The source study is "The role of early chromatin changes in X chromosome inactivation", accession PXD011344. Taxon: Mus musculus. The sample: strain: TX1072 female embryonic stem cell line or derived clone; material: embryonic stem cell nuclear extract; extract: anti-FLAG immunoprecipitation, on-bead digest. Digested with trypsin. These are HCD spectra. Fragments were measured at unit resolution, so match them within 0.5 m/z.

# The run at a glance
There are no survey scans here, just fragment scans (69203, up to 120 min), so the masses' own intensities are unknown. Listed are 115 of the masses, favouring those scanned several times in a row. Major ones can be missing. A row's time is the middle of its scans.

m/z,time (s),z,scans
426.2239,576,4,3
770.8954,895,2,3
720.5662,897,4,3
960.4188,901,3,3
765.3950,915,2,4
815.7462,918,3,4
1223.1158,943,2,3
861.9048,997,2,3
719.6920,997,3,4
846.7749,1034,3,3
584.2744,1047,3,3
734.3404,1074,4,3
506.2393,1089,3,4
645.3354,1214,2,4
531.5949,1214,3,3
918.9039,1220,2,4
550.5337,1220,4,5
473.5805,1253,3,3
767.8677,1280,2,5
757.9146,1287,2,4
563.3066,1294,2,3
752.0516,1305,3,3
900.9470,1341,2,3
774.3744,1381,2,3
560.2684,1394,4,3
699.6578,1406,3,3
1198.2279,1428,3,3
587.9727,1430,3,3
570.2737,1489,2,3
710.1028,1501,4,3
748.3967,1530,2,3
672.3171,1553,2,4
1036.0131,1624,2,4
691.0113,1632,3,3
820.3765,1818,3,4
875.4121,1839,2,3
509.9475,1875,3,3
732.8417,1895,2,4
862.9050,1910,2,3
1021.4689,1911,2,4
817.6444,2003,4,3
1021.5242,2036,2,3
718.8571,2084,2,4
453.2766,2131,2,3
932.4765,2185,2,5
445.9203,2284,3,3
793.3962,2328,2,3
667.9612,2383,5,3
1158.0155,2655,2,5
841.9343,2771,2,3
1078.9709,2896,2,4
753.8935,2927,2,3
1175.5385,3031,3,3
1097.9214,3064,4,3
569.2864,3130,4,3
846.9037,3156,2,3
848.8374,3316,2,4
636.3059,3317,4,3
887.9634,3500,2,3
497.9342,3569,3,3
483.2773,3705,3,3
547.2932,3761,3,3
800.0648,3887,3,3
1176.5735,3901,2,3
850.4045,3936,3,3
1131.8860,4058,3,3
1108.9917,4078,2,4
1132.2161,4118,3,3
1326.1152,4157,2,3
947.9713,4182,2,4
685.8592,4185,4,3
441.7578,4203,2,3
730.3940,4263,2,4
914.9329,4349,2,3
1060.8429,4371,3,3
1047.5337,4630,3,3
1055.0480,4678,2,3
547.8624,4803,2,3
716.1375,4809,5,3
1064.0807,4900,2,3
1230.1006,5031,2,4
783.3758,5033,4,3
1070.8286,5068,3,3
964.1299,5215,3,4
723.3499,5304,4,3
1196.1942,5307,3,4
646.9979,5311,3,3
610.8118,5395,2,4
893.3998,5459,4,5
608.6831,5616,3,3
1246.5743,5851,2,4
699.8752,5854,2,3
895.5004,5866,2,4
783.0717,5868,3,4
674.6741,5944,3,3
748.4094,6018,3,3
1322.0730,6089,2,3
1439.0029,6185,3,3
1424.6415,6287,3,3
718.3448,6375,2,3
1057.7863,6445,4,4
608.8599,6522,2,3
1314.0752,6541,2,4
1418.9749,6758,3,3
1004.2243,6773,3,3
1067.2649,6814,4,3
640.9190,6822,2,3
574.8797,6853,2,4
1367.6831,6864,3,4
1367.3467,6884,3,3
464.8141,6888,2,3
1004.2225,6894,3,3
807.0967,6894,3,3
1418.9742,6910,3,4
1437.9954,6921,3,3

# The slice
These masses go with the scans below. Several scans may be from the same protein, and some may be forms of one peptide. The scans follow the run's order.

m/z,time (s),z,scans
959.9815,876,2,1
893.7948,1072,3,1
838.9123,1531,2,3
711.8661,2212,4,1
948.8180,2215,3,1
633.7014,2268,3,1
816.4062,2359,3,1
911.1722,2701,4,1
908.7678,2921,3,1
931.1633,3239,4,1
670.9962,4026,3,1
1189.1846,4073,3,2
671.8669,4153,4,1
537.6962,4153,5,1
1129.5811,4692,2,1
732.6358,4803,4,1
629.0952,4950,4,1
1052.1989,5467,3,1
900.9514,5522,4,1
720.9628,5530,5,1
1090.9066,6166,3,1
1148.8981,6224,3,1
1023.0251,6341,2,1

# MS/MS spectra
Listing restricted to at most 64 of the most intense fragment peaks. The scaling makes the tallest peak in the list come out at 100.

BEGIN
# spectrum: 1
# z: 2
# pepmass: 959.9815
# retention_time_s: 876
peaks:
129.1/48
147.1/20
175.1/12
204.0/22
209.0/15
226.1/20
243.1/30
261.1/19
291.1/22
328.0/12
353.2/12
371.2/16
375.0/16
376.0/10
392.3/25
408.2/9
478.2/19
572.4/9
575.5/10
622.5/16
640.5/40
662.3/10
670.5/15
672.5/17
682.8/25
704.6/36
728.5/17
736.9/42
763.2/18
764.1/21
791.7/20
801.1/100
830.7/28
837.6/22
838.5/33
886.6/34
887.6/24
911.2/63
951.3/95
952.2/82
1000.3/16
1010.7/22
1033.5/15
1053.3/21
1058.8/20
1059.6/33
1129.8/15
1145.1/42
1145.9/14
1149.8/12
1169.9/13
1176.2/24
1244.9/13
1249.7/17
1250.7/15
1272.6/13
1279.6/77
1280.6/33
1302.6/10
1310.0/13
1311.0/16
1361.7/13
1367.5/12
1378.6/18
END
Explained peaks: 951.3: parent-H2O^2 | 129.1: y1-H2O | 886.6: b8 | 243.1: b2 | 887.6: b8 iso1 | 837.6: b15^2 | 226.1: b2-NH3 | 147.1: y1 | 478.2: y4 | 1378.6: y12 | 1249.7: y11 | 371.2: b3 | 1000.3: b9 | 375.0: y3 | 1033.5: y9 | 1250.7: y11 iso1 | 670.5: b6 | 353.2: b3-H2O | 662.3: y6
Likeliest peptide: NKQGLETDNKELACEVK
Assignment confidence: 0.99
Other contenders: -

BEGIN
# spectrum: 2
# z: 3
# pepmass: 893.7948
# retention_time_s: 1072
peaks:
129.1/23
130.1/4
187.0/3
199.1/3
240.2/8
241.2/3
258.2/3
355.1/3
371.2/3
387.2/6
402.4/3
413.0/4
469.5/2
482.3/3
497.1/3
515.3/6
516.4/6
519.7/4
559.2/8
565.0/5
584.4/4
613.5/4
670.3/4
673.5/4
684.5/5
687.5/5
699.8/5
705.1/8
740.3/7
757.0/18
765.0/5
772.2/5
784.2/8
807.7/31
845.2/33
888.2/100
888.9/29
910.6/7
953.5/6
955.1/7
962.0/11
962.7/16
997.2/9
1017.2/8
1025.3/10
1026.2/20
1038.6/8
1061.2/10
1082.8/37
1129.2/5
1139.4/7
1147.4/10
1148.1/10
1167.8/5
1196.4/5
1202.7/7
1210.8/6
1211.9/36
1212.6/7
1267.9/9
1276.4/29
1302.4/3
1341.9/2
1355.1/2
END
Explained peaks: 1082.8: y20^2 | 1211.9: y22^2 | 845.2: b23^3 | 807.7: b22^3 | 1276.4: y23^2 | 129.1: y1-H2O | 1026.2: y19^2 | 757.0: b14^2 | 962.0: y18^2 | 1147.4: y21^2 | 1061.2: b19^2 | 997.2: b18^2 | 240.2: b2-H2O | 559.2: y5 | 1038.6: y9 | 740.3: b6-NH3 | 1210.8: b22^2 | 387.2: b3 | 687.5: y6 | 584.4: y10^2 | 670.3: y6-NH3 | 258.2: b2
Likeliest peptide: KEEELQGALARGDDETLHKNNALK
Assignment confidence: 0.99
Other contenders: -

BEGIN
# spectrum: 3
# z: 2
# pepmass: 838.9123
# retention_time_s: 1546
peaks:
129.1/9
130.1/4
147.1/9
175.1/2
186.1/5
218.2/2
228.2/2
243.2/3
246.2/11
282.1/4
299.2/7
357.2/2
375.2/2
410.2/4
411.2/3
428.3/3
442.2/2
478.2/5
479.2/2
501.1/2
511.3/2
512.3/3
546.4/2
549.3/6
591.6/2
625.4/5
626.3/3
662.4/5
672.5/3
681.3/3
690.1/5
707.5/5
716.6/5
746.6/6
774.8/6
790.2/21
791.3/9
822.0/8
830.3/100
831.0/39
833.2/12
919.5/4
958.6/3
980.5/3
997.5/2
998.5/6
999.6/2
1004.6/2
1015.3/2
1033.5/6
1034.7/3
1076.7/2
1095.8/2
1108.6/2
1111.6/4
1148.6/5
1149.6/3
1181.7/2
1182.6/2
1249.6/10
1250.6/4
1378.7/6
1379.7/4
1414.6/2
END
Compared with scan 1, this peptide measures about 242.14 Da lighter. The peaks in common include that scan's y1, y3, y4, y6, y9, y11 and y12. Moved by the same mass: that scan's b6 to 428.3 (b4 here).
Explained peaks: 830.3: parent-H2O^2 | 246.2: y2 | 1249.6: y11 | 147.1: y1 | 129.1: y1-H2O | 299.2: b3 | 549.3: y5 | 1378.7: y12 | 746.6: y13^2 | 1033.5: y9 | 998.5: b9-NH3 | 1148.6: y10 | 478.2: y4 | 662.4: y6 | 186.1: b2 | 625.4: y11^2 | 690.1: y12^2 | 282.1: b3-NH3 | 410.2: b4-H2O | 1111.6: b10-NH3 | 919.5: y8 | 1250.6: y11 iso1 | 1379.7: y12 iso1 | 1034.7: y9 iso1 | 1149.6: y10 iso1 | 512.3: b5-NH3 | 428.3: b4 | 357.2: y3-H2O | 375.2: y3 | 228.2: y2-H2O | 479.2: y4 iso1 | 1181.7: b11-H2O | 999.6: b9-NH3 iso1 | 511.3: b5-H2O
Likeliest peptide: QGLETDNKELACEVK
Assignment confidence: 0.99
Other contenders: -

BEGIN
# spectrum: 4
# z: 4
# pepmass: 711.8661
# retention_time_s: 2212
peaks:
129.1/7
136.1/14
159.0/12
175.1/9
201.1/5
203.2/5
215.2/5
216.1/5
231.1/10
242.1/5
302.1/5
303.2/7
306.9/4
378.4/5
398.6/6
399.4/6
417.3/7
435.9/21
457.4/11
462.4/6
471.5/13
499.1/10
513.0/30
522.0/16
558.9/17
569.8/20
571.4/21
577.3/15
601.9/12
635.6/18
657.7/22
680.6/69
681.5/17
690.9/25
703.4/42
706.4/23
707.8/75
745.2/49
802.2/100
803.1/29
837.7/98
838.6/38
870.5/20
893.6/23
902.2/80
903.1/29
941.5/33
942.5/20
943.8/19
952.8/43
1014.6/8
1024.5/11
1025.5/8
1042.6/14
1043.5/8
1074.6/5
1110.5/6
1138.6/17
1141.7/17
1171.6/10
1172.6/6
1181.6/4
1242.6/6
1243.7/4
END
Explained peaks: 802.2: y14^2 | 837.7: y15^2 | 902.2: y16^2 | 680.6: y12^2 | 745.2: y13^2 | 952.8: y17^2 | 941.5: b8 | 435.9: b7^2 | 870.5: b7 | 942.5: b8 iso1 | 635.6: y17^3 | 558.9: y15^3 | 522.0: b9^2 | 1042.6: b9 | 471.5: b8^2 | 601.9: y16^3 | 1024.5: b9-H2O | 1171.6: b10 or y10-H2O | 175.1: y1 | 1043.5: b9 iso1 | 1014.6: b18^2 | 417.3: y3 | 1242.6: b11 | 242.1: b2 | 378.4: b6^2 | 1243.7: b11 iso1
Likeliest peptide: LQRELDDATEANEGLSREVSTLKNR
Assignment confidence: 0.99
Other contenders: -

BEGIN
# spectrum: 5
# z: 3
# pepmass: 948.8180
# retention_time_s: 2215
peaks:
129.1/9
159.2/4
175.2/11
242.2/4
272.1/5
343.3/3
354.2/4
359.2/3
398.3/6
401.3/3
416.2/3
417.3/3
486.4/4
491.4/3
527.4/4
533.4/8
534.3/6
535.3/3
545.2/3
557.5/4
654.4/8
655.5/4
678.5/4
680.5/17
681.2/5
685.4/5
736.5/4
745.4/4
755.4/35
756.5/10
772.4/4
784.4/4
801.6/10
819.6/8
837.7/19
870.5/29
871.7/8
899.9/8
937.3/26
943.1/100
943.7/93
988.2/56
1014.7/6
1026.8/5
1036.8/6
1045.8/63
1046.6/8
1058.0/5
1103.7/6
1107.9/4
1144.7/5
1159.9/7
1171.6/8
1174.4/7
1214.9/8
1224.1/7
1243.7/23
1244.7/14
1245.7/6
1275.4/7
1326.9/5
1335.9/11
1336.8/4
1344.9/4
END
The same neutral mass as scan 4, in a different charge state and at about the same time. Recurring here: scan 4's b2, b7, y1, y3, y12^2 and y15^2.
Explained peaks: 943.1: parent-H2O^3 | 943.7: y17-H2O^2 | 1045.8: y19^2 | 988.2: y18^2 | 755.4: b6 | 870.5: b7 | 837.7: y15^2 | 680.5: y12^2 | 1335.9: b24^2 | 175.2: y1 | 756.5: b6 iso1 | 819.6: b15-H2O^2 | 1171.6: b10 | 871.7: b7 iso1 | 1214.9: b22^2 | 1159.9: y21^2 | 1224.1: y22^2 | 398.3: b3 | 272.1: y2-NH3 | 1107.9: b20^2 | 527.4: b4 | 242.2: b2 | 417.3: y3
Likeliest peptide: LQRELDDATEANEGLSREVSTLKNR
Assignment confidence: 0.99
Other contenders: -

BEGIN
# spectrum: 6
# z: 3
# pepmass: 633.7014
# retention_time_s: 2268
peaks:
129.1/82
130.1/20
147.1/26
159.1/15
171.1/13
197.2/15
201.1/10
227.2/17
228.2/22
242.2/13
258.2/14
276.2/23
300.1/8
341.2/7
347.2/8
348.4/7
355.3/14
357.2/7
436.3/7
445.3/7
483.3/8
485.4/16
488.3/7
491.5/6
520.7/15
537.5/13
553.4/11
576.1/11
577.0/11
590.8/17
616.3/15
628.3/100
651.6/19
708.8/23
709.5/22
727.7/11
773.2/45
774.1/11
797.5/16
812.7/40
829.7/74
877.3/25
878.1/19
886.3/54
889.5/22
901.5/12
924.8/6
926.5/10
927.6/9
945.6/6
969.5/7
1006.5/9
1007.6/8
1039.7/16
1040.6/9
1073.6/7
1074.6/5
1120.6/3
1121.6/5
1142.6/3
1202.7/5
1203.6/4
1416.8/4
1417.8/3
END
Explained peaks: 129.1: y1-H2O | 829.7: y14^2 | 886.3: y15^2 | 773.2: y13^2 | 812.7: b14^2 | 147.1: y1 | 877.3: b15^2 or y15-H2O^2 | 708.8: y12^2 | 276.2: y2 | 889.5: y7 | 651.6: y11^2 | 355.3: b3 | 258.2: y2-H2O | 537.5: y9^2 | 242.2: b2 | 553.4: y14^3 | 300.1: b8^3 or b5^2 | 483.3: b4 | 1073.6: y9 | 445.3: y7^2 | 1202.7: y10 | 1074.6: y9 iso1 | 1416.8: y12 | 1203.6: y10 iso1 | 1417.8: y12 iso1
Likeliest peptide: KLLKDVEALSQRLEEK
Assignment confidence: 0.99
Other contenders: -

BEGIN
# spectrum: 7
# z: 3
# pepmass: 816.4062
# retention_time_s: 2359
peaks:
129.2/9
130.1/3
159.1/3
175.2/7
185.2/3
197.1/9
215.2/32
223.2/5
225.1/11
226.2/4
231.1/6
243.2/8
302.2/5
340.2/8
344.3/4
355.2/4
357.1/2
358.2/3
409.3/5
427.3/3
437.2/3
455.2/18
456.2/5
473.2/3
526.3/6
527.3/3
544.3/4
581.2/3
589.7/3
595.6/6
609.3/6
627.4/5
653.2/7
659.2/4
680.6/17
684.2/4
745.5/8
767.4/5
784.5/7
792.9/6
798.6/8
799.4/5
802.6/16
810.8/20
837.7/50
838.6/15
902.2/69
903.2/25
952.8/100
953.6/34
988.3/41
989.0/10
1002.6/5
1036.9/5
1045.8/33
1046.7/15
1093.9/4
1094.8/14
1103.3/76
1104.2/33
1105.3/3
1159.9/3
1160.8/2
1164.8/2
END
Against scan 5, this peptide measures about 397.24 Da lighter. The peaks in common include that scan's y1, y12^2, y15^2, y18^2, y19^2 and y21^2. Shifted by that mass: scan 5's b6 to 358.2 (b3 here), b7 to 473.2 (b4 here).
Explained peaks: 952.8: y17^2 | 1103.3: y20^2 | 902.2: y16^2 | 837.7: y15^2 | 988.3: y18^2 | 1045.8: y19^2 | 215.2: a2 | 810.8: parent-H2O^3 | 455.2: b4-H2O | 680.6: y12^2 | 225.1: b2-H2O | 340.2: b3-H2O | 243.2: b2 | 175.2: y1 | 526.3: b5-H2O | 627.4: b6-H2O | 409.3: y7^2 | 456.2: b4-H2O iso1 | 544.3: b5 | 473.2: b4 | 1159.9: y21^2 | 358.2: b3 | 527.3: b5-H2O iso1
Likeliest peptide: ELDDATEANEGLSREVSTLKNR
Assignment confidence: 0.99
Other contenders: -

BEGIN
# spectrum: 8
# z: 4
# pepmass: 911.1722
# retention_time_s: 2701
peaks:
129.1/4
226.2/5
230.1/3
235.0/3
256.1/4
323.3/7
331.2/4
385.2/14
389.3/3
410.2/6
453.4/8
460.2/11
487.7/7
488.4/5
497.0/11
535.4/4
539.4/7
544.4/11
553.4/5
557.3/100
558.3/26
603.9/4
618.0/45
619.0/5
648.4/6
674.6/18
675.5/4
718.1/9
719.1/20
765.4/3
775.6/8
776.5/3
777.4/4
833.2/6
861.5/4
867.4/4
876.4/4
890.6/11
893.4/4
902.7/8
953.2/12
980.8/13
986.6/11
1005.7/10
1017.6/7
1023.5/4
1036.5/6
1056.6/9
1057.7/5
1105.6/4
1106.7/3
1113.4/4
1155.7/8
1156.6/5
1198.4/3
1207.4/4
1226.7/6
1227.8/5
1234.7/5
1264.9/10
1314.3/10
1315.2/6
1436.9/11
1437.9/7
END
Explained peaks: 557.3: y5 | 618.0: b11^2 | 558.3: y5 iso1 | 674.6: b12^2 | 953.2: b26^3 | 890.6: b16^2 | 497.0: b9^2 | 986.6: b27^3 | 460.2: y4 | 544.4: b10-H2O^2 | 1264.9: b23^2 | 1314.3: b24^2 | 1005.7: b18^2 | 718.1: b13^2 | 453.4: b8^2 | 775.6: b14^2 | 539.4: y5-H2O | 648.4: b5 | 833.2: b15^2 | 1234.7: b11 | 553.4: b10^2 | 129.1: a1 | 777.4: b6 | 535.4: b4 | 1105.6: b10 | 389.3: b6^2 | 235.0: y2 | 1106.7: b10 iso1
Likeliest peptide: RQLHIEGASLELSDDDTESKTSDVNDTQPPQSE
Assignment confidence: 0.99
Other contenders: -

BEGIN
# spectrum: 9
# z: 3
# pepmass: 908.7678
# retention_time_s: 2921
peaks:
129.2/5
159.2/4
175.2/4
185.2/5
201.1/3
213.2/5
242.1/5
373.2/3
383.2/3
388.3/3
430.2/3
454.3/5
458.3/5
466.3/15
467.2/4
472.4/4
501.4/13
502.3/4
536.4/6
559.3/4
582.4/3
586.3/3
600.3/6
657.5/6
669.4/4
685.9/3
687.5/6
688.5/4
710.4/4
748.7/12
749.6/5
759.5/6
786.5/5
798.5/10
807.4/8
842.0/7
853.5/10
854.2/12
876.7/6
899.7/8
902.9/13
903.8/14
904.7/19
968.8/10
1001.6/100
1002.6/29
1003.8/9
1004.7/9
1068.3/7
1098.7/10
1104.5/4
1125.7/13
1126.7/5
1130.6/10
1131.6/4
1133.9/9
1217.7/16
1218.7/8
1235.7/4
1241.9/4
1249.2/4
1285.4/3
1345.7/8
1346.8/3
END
Explained peaks: no assignments
Likeliest peptide: unidentified

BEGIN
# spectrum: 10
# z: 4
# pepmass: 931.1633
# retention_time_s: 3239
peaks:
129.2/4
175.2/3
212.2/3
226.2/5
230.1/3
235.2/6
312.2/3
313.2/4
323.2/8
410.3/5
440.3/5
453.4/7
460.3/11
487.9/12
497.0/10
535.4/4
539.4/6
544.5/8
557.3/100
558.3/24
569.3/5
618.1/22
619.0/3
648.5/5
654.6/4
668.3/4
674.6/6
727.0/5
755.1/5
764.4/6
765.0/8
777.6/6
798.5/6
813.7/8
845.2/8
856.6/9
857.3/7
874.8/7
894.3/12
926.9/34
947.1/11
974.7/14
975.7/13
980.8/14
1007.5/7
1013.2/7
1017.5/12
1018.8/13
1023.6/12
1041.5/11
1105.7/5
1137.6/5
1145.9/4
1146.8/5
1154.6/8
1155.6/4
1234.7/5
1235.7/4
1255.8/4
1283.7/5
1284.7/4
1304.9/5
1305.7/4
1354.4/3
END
Explained peaks: 557.3: y5 | 926.9: parent-H2O^4 | 558.3: y5 iso1 | 618.1: b11^2 | 974.7: b9-H2O | 487.9: b9-H2O^2 | 947.1: b26-H3PO4^3 | 460.3: y4 | 497.0: b9^2 | 1154.6: b21-H3PO4^2 | 544.5: b10-H2O^2 | 453.4: b8^2 | 235.2: y2 | 674.6: b12^2 | 777.6: b6 | 1234.7: b11 | 648.5: b5 | 1105.7: b10 | 535.4: b4 | 129.2: a1 | 1255.8: b23-H3PO4^2 | 668.3: y6-NH3 | 1235.7: b11 iso1 | 1354.4: b24^2
Likeliest peptide: RQLHIEGASLELS[Phospho]DDDTESKTSDVNDTQPPQSE
Assignment confidence: 0.30
Other contenders: RQLHIEGASLELSDDDTES[Phospho]KTSDVNDTQPPQSE, 0.25; RQLHIEGASLELSDDDTESKTS[Phospho]DVNDTQPPQSE, 0.15; RQLHIEGASLELSDDDTESKT[Phospho]SDVNDTQPPQSE, 0.15
Positional isomers that this scan does not fully resolve.

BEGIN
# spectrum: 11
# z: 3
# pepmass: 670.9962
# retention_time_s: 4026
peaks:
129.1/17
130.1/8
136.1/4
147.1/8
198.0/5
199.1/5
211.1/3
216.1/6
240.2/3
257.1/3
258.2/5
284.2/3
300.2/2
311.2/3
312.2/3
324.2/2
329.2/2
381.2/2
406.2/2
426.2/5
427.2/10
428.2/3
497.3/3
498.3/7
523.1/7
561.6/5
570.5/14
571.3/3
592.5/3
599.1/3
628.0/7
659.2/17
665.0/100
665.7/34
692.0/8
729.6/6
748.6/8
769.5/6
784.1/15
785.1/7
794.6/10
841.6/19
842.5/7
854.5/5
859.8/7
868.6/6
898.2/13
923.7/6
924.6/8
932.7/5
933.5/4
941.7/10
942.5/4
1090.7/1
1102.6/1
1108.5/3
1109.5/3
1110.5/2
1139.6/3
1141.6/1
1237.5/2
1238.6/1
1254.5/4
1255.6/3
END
Explained peaks: 665.0: parent-H2O^3 | 841.6: y13^2 | 129.1: y1-H2O | 784.1: y12^2 | 570.5: y8^2 | 898.2: y14^2 | 941.7: y15^2 | 427.2: b4-NH3 or b8-H2O^2 | 748.6: y11^2 | 692.0: y10^2 | 147.1: y1 | 498.3: b5-NH3 | 868.6: b14^2 | 216.1: b2 | 199.1: b2-NH3 | 198.0: b2-H2O | 426.2: b4-H2O | 1254.5: y9 | 1139.6: y8 | 497.3: b5-H2O | 311.2: b3-H2O | 1255.6: y9 iso1 | 257.1: y2-H2O | 406.2: y3 | 329.2: b3
Likeliest peptide: QSIDALKDWFRDEMQK as its M+1 isotope
Assignment confidence: 0.90
Other contenders: -

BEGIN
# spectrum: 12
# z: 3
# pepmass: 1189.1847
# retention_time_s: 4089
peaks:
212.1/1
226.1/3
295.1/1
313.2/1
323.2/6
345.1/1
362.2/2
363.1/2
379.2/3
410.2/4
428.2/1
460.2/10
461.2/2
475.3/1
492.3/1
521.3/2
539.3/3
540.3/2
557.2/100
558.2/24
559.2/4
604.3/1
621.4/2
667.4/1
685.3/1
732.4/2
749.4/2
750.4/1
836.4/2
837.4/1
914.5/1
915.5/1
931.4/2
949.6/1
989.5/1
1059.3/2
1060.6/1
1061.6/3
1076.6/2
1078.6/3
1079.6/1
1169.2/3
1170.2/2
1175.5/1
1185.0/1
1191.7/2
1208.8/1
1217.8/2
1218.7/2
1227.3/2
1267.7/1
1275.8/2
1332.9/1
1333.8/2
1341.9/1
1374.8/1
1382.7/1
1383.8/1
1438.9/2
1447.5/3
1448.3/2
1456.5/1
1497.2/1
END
Explained peaks: 557.2: y5 | 558.2: y5 iso1 | 460.2: y4 | 539.3: y5-H2O | 1061.6: b10-NH3 | 1169.2: b21^2 | 1078.6: b10 | 379.2: b3 | 931.4: b9-H2O | 732.4: b7-NH3 | 749.4: b7 | 461.2: y4 iso1 | 1079.6: b10 iso1 | 750.4: b7 iso1
Likeliest peptide: QLHIEGASLELSDDDTES[Phospho]KTSDVNDTQPPQSE
Assignment confidence: 0.30
Other contenders: QLHIEGASLELS[Phospho]DDDTESKTSDVNDTQPPQSE, 0.25; QLHIEGASLELSDDDTESKTS[Phospho]DVNDTQPPQSE, 0.20; QLHIEGASLELSDDDTESKT[Phospho]SDVNDTQPPQSE, 0.10
Positional isomers that this scan does not fully resolve.

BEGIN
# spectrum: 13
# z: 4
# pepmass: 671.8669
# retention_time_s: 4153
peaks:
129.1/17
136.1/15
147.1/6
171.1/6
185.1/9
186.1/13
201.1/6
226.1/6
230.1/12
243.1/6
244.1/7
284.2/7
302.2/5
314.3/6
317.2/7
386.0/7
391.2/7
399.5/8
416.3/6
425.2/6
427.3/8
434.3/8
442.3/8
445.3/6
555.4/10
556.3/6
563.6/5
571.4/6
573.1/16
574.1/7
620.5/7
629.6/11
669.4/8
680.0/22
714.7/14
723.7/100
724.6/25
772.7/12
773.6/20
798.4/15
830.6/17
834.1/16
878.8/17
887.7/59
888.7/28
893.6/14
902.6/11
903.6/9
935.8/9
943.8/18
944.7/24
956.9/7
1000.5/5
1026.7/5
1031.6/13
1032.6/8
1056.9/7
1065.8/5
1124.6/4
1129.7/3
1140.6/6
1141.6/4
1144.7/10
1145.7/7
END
Explained peaks: 723.7: y13^2 | 887.7: y16^2 | 680.0: y12^2 | 773.6: y7 | 129.1: y1-H2O | 834.1: y22^3 | 573.1: y10^2 | 798.4: b7 | 714.7: b13^2 or y13-H2O^2 | 893.6: b8-H2O | 1031.6: y9 | 186.1: b2 | 629.6: y11^2 | 902.6: y8 | 1144.7: y10 | 555.4: b5 | 669.4: b6 | 1032.6: y9 iso1 | 1145.7: y10 iso1 | 317.2: y3 | 1140.6: b10 | 147.1: y1 | 314.3: b3 | 243.1: y2-NH3 | 445.3: y4 | 1065.8: y19^2 | 1026.7: b9 | 1141.6: b10 iso1 | 1129.7: y20^2
Likeliest peptide: ANKLQNELDNVSTLLEEAEKKGIK
Assignment confidence: 0.99
Other contenders: -

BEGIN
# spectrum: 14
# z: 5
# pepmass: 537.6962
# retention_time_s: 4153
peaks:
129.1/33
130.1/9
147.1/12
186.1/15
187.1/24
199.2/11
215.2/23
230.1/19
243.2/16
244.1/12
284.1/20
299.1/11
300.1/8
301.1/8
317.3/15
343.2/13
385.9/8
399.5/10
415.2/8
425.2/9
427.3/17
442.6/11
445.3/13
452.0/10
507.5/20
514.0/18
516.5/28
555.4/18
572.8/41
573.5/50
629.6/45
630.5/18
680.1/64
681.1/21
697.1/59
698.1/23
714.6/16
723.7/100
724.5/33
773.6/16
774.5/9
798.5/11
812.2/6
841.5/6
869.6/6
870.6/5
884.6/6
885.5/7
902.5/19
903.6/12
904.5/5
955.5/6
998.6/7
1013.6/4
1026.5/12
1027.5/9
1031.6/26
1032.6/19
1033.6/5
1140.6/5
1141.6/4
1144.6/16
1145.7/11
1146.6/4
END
The same neutral mass as scan 13, in a different charge state and at about the same time. Recurring here: scan 13's y7, y8, y9, y10, y10^2, y11^2, y12^2 and y13^2.
Explained peaks: 723.7: y13^2 | 680.1: y12^2 | 573.5: y5 | 629.6: y11^2 | 572.8: y10^2 | 129.1: y1-H2O | 516.5: y9^2 | 1031.6: y9 | 902.5: y8 | 1032.6: y9 iso1 | 555.4: b5 | 514.0: b9^2 | 427.3: b4 | 714.6: b13^2 or y13-H2O^2 | 773.6: y7 | 1144.6: y10 | 243.2: y2-NH3 | 186.1: b2 | 317.3: y3 | 445.3: y4 | 147.1: y1 | 903.6: y8 iso1 | 1026.5: b9 | 1145.7: y10 iso1 | 798.5: b7 | 452.0: y8^2 | 774.5: y7 iso1 | 1027.5: b9 iso1 | 885.5: y8-NH3 | 998.6: a9 | 884.6: y8-H2O | 1140.6: b10 | 1141.6: b10 iso1 | 1013.6: y9-H2O
Likeliest peptide: ANKLQNELDNVSTLLEEAEKKGIK
Assignment confidence: 0.99
Other contenders: -

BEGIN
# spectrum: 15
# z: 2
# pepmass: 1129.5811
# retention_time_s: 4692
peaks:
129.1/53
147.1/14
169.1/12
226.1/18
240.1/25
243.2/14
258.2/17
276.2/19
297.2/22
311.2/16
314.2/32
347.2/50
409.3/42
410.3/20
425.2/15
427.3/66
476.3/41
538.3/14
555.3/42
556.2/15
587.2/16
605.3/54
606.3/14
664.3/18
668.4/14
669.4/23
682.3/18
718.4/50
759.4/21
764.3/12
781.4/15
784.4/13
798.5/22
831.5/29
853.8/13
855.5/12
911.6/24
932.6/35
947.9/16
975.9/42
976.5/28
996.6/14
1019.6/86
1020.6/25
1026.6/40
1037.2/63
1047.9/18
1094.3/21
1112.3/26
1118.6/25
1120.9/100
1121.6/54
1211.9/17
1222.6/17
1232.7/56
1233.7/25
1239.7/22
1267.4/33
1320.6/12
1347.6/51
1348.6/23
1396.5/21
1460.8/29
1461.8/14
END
Compared with scan 13, this peptide measures about 426.29 Da lighter. Recurring here: scan 13's b3, b5, b6, b7, b9 and y1. Shifted by that mass: that scan's y7 to 347.2 (y3 here), y8 to 476.3 (y4 here), y9 to 605.3 (y5 here), y10 to 718.4 (y6 here).
Explained peaks: 1120.9: parent-H2O^2 | 1019.6: y9 | 427.3: b4 | 1037.2: y18^2 | 1232.7: y11 | 605.3: y5 | 129.1: y1-H2O | 1347.6: y12 | 718.4: y6 | 347.2: y3 | 409.3: b4-H2O | 555.3: b5 | 476.3: y4 | 1026.6: b9 | 932.6: y8 | 314.2: b3 | 831.5: y7 | 1460.8: y13 | 1118.6: y10 | 1020.6: y9 iso1 | 1233.7: y11 iso1 | 911.6: b8 | 1348.6: y12 iso1 | 669.4: b6 | 297.2: b3-NH3 | 1239.7: b11 | 798.5: b7 | 1094.3: y19^2 | 276.2: y2 | 1222.6: b11-NH3 | 258.2: y2-H2O | 587.2: y5-H2O | 781.4: b7-NH3 | 556.2: b5 iso1 | 147.1: y1 | 1461.8: y13 iso1 | 538.3: b5-NH3 | 606.3: y5 iso1 | 169.1: b2-NH3
Likeliest peptide: ANKLQNELDNVSTLLEEAEK
Assignment confidence: 0.99
Other contenders: -

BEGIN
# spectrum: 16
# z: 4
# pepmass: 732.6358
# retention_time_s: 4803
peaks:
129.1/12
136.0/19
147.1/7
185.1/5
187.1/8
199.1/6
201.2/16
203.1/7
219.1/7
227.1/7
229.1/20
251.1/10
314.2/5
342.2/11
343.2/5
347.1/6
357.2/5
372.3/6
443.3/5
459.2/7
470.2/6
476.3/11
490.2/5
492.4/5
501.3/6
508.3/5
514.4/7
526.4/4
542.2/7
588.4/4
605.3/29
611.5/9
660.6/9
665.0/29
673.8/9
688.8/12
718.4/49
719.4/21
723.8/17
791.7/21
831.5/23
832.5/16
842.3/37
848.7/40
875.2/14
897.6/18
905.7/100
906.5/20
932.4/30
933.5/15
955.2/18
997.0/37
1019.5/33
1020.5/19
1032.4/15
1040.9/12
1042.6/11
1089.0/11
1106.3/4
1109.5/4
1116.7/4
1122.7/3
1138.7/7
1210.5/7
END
Compared with scan 15, the neutral mass is about 669.37 Da heavier. Shared peaks include that scan's y1, y3, y4, y5, y6, y7, y8 and y9.
Explained peaks: 905.7: b16^2 | 718.4: y6 | 848.7: b15^2 | 1019.5: y9 | 932.4: y8 | 605.3: y5 | 831.5: y7 | 719.4: y6 iso1 | 229.1: b2 | 1020.5: y9 iso1 | 955.2: b17^2 | 201.2: a2 | 832.5: y7 iso1 | 933.5: y8 iso1 | 129.1: y1-H2O | 342.2: b3 | 476.3: y4 | 459.2: y4-NH3 | 147.1: y1 | 542.2: b5 | 514.4: a5 | 347.1: y3 | 492.4: b9^2 | 314.2: a3
Likeliest peptide: VELAEKANKLQNELDNVSTLLEEAEK
Assignment confidence: 0.99
Other contenders: -

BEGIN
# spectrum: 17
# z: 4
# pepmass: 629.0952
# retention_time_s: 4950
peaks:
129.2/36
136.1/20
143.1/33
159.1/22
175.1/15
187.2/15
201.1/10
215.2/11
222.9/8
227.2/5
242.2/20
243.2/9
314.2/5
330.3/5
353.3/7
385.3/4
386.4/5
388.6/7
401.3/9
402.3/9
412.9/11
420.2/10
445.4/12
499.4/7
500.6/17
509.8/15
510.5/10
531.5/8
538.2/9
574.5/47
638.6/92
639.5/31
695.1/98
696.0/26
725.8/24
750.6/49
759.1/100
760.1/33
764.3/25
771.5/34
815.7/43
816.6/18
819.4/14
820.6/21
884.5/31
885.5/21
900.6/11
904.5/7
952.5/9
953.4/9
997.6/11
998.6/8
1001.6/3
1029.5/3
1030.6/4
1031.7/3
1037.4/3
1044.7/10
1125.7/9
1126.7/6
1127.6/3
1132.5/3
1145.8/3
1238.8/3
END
Explained peaks: 759.1: y13^2 | 695.1: y12^2 | 638.6: y11^2 | 574.5: y10^2 | 815.7: y14^2 | 771.5: b7 | 884.5: b8 | 885.5: b8 iso1 | 242.2: b2 | 175.1: y1 | 509.8: y9^2 | 445.4: y8^2 | 997.6: b9 | 1125.7: b10 | 531.5: y4 | 998.6: b9 iso1 | 499.4: b9^2 | 353.3: y6^2 | 1126.7: b10 iso1 | 386.4: b7^2 | 385.3: y3-NH3 | 1001.6: y9-NH3 | 1238.8: b11
Likeliest peptide: LKSLEAEILQLQEELASSERAR
Assignment confidence: 0.99
Other contenders: -

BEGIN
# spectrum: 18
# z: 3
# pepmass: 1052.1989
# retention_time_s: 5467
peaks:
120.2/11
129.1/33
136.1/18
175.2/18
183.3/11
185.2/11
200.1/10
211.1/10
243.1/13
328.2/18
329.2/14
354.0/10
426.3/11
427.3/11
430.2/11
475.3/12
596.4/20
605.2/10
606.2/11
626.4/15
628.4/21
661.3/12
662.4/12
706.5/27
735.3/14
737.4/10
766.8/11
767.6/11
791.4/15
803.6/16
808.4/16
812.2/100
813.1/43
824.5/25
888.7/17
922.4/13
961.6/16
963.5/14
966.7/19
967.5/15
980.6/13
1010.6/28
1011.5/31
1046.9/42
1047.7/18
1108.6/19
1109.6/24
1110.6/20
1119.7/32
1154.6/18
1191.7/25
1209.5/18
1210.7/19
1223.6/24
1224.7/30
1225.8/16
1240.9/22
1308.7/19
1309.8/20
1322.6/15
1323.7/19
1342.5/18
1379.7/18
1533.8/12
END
Explained peaks: 812.2: b14^2 | 1010.6: y8 | 824.5: y7 or y14^2 | 1109.6: y9 | 1223.6: y10 | 1110.6: y9 iso1 | 966.7: b17^2 | 1210.7: y21^2 | 1108.6: b9 | 1308.7: b11 | 1209.5: b10 | 175.2: y1 | 136.1: imm. Y | 1379.7: b12 | 888.7: y15^2 | 961.6: b8 | 1322.6: y11 | 735.3: b6 | 661.3: y6 | 475.3: y4 | 766.8: y13^2 | 120.2: imm. F | 605.2: b10^2
Likeliest peptide: YNREGDLLFTVAKDPIVNVWYSVNGER
Assignment confidence: 0.99
Other contenders: -

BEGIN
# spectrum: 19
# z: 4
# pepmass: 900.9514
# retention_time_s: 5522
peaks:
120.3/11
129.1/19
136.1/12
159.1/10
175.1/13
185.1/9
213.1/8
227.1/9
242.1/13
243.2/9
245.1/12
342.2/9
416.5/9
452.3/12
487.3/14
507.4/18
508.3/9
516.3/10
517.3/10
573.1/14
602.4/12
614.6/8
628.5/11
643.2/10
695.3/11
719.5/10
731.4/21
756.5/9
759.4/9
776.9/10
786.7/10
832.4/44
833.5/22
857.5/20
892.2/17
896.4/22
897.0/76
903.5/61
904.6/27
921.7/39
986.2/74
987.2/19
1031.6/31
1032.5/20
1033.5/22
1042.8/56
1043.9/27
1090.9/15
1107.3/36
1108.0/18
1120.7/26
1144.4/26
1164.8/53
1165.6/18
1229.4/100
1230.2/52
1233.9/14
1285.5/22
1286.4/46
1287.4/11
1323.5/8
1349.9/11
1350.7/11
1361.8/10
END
Explained peaks: 1229.4: b20^2 | 986.2: b16^2 | 903.5: y8 | 1042.8: b17^2 | 1164.8: b19^2 | 832.4: y7 | 921.7: b15^2 | 1107.3: b18^2 | 1031.6: y9 | 904.6: y8 iso1 | 1285.5: b21^2 | 833.5: y7 iso1 | 731.4: y6 | 1032.5: y9 iso1 | 129.1: a1 | 487.3: y4 | 573.1: y10^2 | 175.1: y1 | 602.4: y5 | 452.3: b4-H2O or y8^2 | 1349.9: b22^2 | 516.3: y9^2 | 416.5: y3 | 759.4: y13^2
Likeliest peptide: RALEQQVEEMRTQLEELEDELQATEDAKLR
Assignment confidence: 0.90
Other contenders: -

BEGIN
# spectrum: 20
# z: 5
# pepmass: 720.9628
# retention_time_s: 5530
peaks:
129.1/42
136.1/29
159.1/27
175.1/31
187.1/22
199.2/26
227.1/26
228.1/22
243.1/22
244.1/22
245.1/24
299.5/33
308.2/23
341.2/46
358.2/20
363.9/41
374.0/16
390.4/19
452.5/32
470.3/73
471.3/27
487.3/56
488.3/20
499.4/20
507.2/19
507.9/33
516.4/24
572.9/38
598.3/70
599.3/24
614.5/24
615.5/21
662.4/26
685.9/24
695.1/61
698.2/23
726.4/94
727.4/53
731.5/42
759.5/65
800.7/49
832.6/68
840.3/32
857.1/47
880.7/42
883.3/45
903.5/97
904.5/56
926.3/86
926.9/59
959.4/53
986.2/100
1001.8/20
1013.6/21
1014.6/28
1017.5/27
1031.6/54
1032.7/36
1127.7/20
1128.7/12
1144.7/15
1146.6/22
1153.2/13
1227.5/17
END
Same neutral mass as scan 19, at another charge and at about the same time. The peaks in common include scan 19's y4, y6, y7, y8, y9, y9^2, y10^2 and y13^2.
Explained peaks: 986.2: b16^2 | 903.5: y8 | 726.4: b6 | 926.3: y23^3 | 470.3: b4 | 598.3: b5 | 832.6: y7 | 759.5: y13^2 | 487.3: y4 | 904.5: y8 iso1 | 1031.6: y9 | 727.4: b6 iso1 | 959.4: y24^3 | 800.7: b13^2 | 857.1: b14^2 | 341.2: b3 | 883.3: y22^3 | 880.7: y15^2 | 129.1: a1 | 731.5: y6 | 363.9: b6^2 | 572.9: y10^2 | 1032.7: y9 iso1 | 452.5: y8^2 | 840.3: y21^3 | 175.1: y1 | 1014.6: y9-NH3 | 471.3: b4 iso1 | 516.4: y9^2 | 685.9: b11^2 | 599.3: b5 iso1 | 244.1: y4^2 | 1013.6: y9-H2O | 1127.7: y10-NH3 | 488.3: y4 iso1 | 1001.8: y17^2 or y25^3 | 1144.7: y10 | 1128.7: y10-NH3 iso1
Likeliest peptide: RALEQQVEEMRTQLEELEDELQATEDAKLR
Assignment confidence: 0.99
Other contenders: -

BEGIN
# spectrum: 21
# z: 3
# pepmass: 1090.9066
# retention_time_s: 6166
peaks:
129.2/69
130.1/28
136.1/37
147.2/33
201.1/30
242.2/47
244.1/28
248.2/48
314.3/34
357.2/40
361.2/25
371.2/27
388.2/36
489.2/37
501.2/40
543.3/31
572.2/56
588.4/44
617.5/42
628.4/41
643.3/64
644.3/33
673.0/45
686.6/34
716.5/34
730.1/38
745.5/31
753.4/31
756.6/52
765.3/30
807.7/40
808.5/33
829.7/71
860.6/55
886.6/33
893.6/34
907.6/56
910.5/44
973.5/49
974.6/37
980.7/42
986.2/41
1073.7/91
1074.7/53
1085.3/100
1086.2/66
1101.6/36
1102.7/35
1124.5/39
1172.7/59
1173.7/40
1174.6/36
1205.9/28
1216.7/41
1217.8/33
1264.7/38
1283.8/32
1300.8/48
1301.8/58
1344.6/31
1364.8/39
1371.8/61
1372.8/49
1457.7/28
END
Explained peaks: 1073.7: y9 | 829.7: y7 or b15^2 | 129.2: y1-H2O | 643.3: y17^3 | 1371.8: y12 | 1172.7: y10 | 907.6: y16^2 | 860.6: b8 | 1074.7: y9 iso1 | 973.5: b9 | 1372.8: y12 iso1 | 248.2: y2 | 1300.8: y11 | 242.2: b2 | 673.0: b12^2 | 588.4: y5 | 910.5: y24^3 | 1216.7: b11 | 986.2: b18^2 | 357.2: b3 | 1173.7: y10 iso1 | 807.7: y14^2 | 1364.8: y24^2 | 974.6: b9 iso1 | 489.2: y4 | 1101.6: b10 | 716.5: y6 | 147.2: y1 | 1217.8: b11 iso1 | 745.5: b7 | 1344.6: b12 | 543.3: b5 | 765.3: b14^2 | 1457.7: b13 | 1205.9: y21^2 | 361.2: y3
Likeliest peptide: KLDGETTDLQDQIAELQ[Deamidated]AQVDELKVQLTK
Assignment confidence: 0.35
Other contenders: KLDGETTDLQDQIAELQAQVDELKVQLTK as its M+1 isotope, 0.25; KLDGETTDLQDQIAELQAQ[Deamidated]VDELKVQLTK, 0.10; KLDGETTDLQ[Deamidated]DQIAELQAQVDELKVQLTK, 0.10

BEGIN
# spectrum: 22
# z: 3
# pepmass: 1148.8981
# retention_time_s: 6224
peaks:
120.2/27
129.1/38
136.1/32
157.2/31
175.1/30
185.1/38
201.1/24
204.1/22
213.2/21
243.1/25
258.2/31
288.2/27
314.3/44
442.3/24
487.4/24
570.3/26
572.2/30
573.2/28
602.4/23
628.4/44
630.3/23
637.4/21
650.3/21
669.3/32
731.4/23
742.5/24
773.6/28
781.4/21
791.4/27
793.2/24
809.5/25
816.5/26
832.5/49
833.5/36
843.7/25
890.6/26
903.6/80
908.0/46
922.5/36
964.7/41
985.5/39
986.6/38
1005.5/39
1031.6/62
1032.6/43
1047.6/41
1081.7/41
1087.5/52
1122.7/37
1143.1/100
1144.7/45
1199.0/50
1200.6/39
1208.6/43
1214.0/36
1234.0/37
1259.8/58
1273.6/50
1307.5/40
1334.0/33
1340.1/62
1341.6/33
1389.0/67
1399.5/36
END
Relative to scan 19, the neutral mass is about 156.10 Da lighter. Shared peaks include that scan's y1, y4, y5, y6, y7, y8 and y9. Shifted by that mass, divided by the ion's charge: that scan's b15^2 to 843.7 (b14^2 here), b16^2 to 908.0 (b15^2 here), b17^2 to 964.7 (b16^2 here).
Explained peaks: 1143.1: parent-H2O^3 | 903.6: y8 | 1389.0: y23^2 | 1031.6: y9 | 1259.8: y21^2 | 832.5: y7 | 908.0: b15^2 | 1144.7: y10 | 314.3: b3 | 1032.6: y9 iso1 | 964.7: b16^2 | 1307.5: b22^2 | 185.1: b2 | 669.3: b6 | 157.2: a2 or y1-H2O | 175.1: y1 | 288.2: y2 | 570.3: b5 | 843.7: b14^2 | 487.4: y4 | 442.3: b4 | 602.4: y5 | 731.4: y6 | 781.4: b7-NH3 | 637.4: y11^2
Likeliest peptide: ALEQQVEEMRTQLEELEDELQATEDAKLR
Assignment confidence: 0.99
Other contenders: -

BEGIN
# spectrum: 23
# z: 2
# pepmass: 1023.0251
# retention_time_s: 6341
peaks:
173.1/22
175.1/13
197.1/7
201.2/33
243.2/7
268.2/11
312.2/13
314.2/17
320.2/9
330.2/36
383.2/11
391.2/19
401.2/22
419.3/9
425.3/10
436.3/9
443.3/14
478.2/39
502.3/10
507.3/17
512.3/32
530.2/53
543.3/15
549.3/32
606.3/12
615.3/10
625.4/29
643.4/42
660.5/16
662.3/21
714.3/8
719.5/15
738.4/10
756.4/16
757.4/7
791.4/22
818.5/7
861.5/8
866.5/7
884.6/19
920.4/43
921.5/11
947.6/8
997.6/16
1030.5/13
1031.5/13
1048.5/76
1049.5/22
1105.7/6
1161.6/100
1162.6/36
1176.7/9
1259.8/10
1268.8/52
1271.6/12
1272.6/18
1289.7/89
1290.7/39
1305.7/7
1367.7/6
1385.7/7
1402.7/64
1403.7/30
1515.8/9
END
Explained peaks: 1161.6: y10 | 1289.7: y11 | 1048.5: y9 | 1402.7: y12 | 530.2: b5 | 920.4: y8 | 643.4: b6 | 1290.7: y11 iso1 | 478.2: y4 | 1162.6: y10 iso1 | 330.2: b3 | 201.2: b2 | 512.3: b5-H2O | 549.3: y5 | 1403.7: y12 iso1 | 625.4: b6-H2O | 401.2: b4 | 1049.5: y9 iso1 | 173.1: a2 | 791.4: y7 | 662.3: y6 | 391.2: y3 | 884.6: b8 | 1272.6: y11-NH3 | 756.4: b7 | 997.6: b9 | 175.1: y1 | 1030.5: y9-H2O | 312.2: b3-H2O | 1271.6: y11-H2O | 921.5: y8 iso1 | 383.2: b4-H2O | 738.4: b7-H2O | 502.3: a5 | 615.3: a6 | 1515.8: y13 | 866.5: b8-H2O | 1385.7: y12-NH3 | 757.4: b7 iso1
Likeliest peptide: SLEAEILQLQEELASSER
Assignment confidence: 0.99
Other contenders: -

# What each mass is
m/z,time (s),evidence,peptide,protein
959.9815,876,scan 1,NKQGLETDNKELACEVK,Myh10
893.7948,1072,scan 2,KEEELQGALARGDDETLHKNNALK,Myh10
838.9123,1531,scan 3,QGLETDNKELACEVK,Myh10
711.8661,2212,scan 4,LQRELDDATEANEGLSREVSTLKNR,Myh10
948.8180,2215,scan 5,LQRELDDATEANEGLSREVSTLKNR,Myh10
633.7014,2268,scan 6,KLLKDVEALSQRLEEK,Myh10
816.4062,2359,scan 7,ELDDATEANEGLSREVSTLKNR,Myh10
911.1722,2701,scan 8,RQLHIEGASLELSDDDTESKTSDVNDTQPPQSE,Myh10
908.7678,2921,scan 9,unknown,-
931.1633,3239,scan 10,RQLHIEGASLELS[Phospho]DDDTESKTSDVNDTQPPQSE (only a guess),"Myh10, if the peptide is right"
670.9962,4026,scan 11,QSIDALKDWFRDEMQK as its M+1 isotope,Eif5b
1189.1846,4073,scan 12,QLHIEGASLELSDDDTES[Phospho]KTSDVNDTQPPQSE (site uncertain),Myh10
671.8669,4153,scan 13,ANKLQNELDNVSTLLEEAEKKGIK,Myh10
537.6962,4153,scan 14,ANKLQNELDNVSTLLEEAEKKGIK,Myh10
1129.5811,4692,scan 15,ANKLQNELDNVSTLLEEAEK,Myh10
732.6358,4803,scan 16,VELAEKANKLQNELDNVSTLLEEAEK,Myh10
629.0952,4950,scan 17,LKSLEAEILQLQEELASSERAR,Myh10
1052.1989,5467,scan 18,YNREGDLLFTVAKDPIVNVWYSVNGER,Eif3i
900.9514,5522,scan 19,RALEQQVEEMRTQLEELEDELQATEDAKLR,Myh10
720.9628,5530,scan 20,RALEQQVEEMRTQLEELEDELQATEDAKLR,Myh10
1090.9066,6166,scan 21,KLDGETTDLQDQIAELQ[Deamidated]AQVDELKVQLTK (modification uncertain),Myh10
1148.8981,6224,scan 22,ALEQQVEEMRTQLEELEDELQATEDAKLR,Myh10
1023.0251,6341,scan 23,SLEAEILQLQEELASSER,Myh10

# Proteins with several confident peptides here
- Scans 1, 2, 3, 4, 5, 6, 7, 8, 12, 13, 14, 15, 16, 17, 19, 20, 21, 22 and 23: 16 peptides of Myosin-10 (Myh10, Q61879). These scans cover residues 1059-1111, 1225-1241, 1276-1305, 1396-1411, 1535-1564, 1682-1703, 1903-1927 and 1944-1976 of its 1976 residues. Scan 10 may belong here too.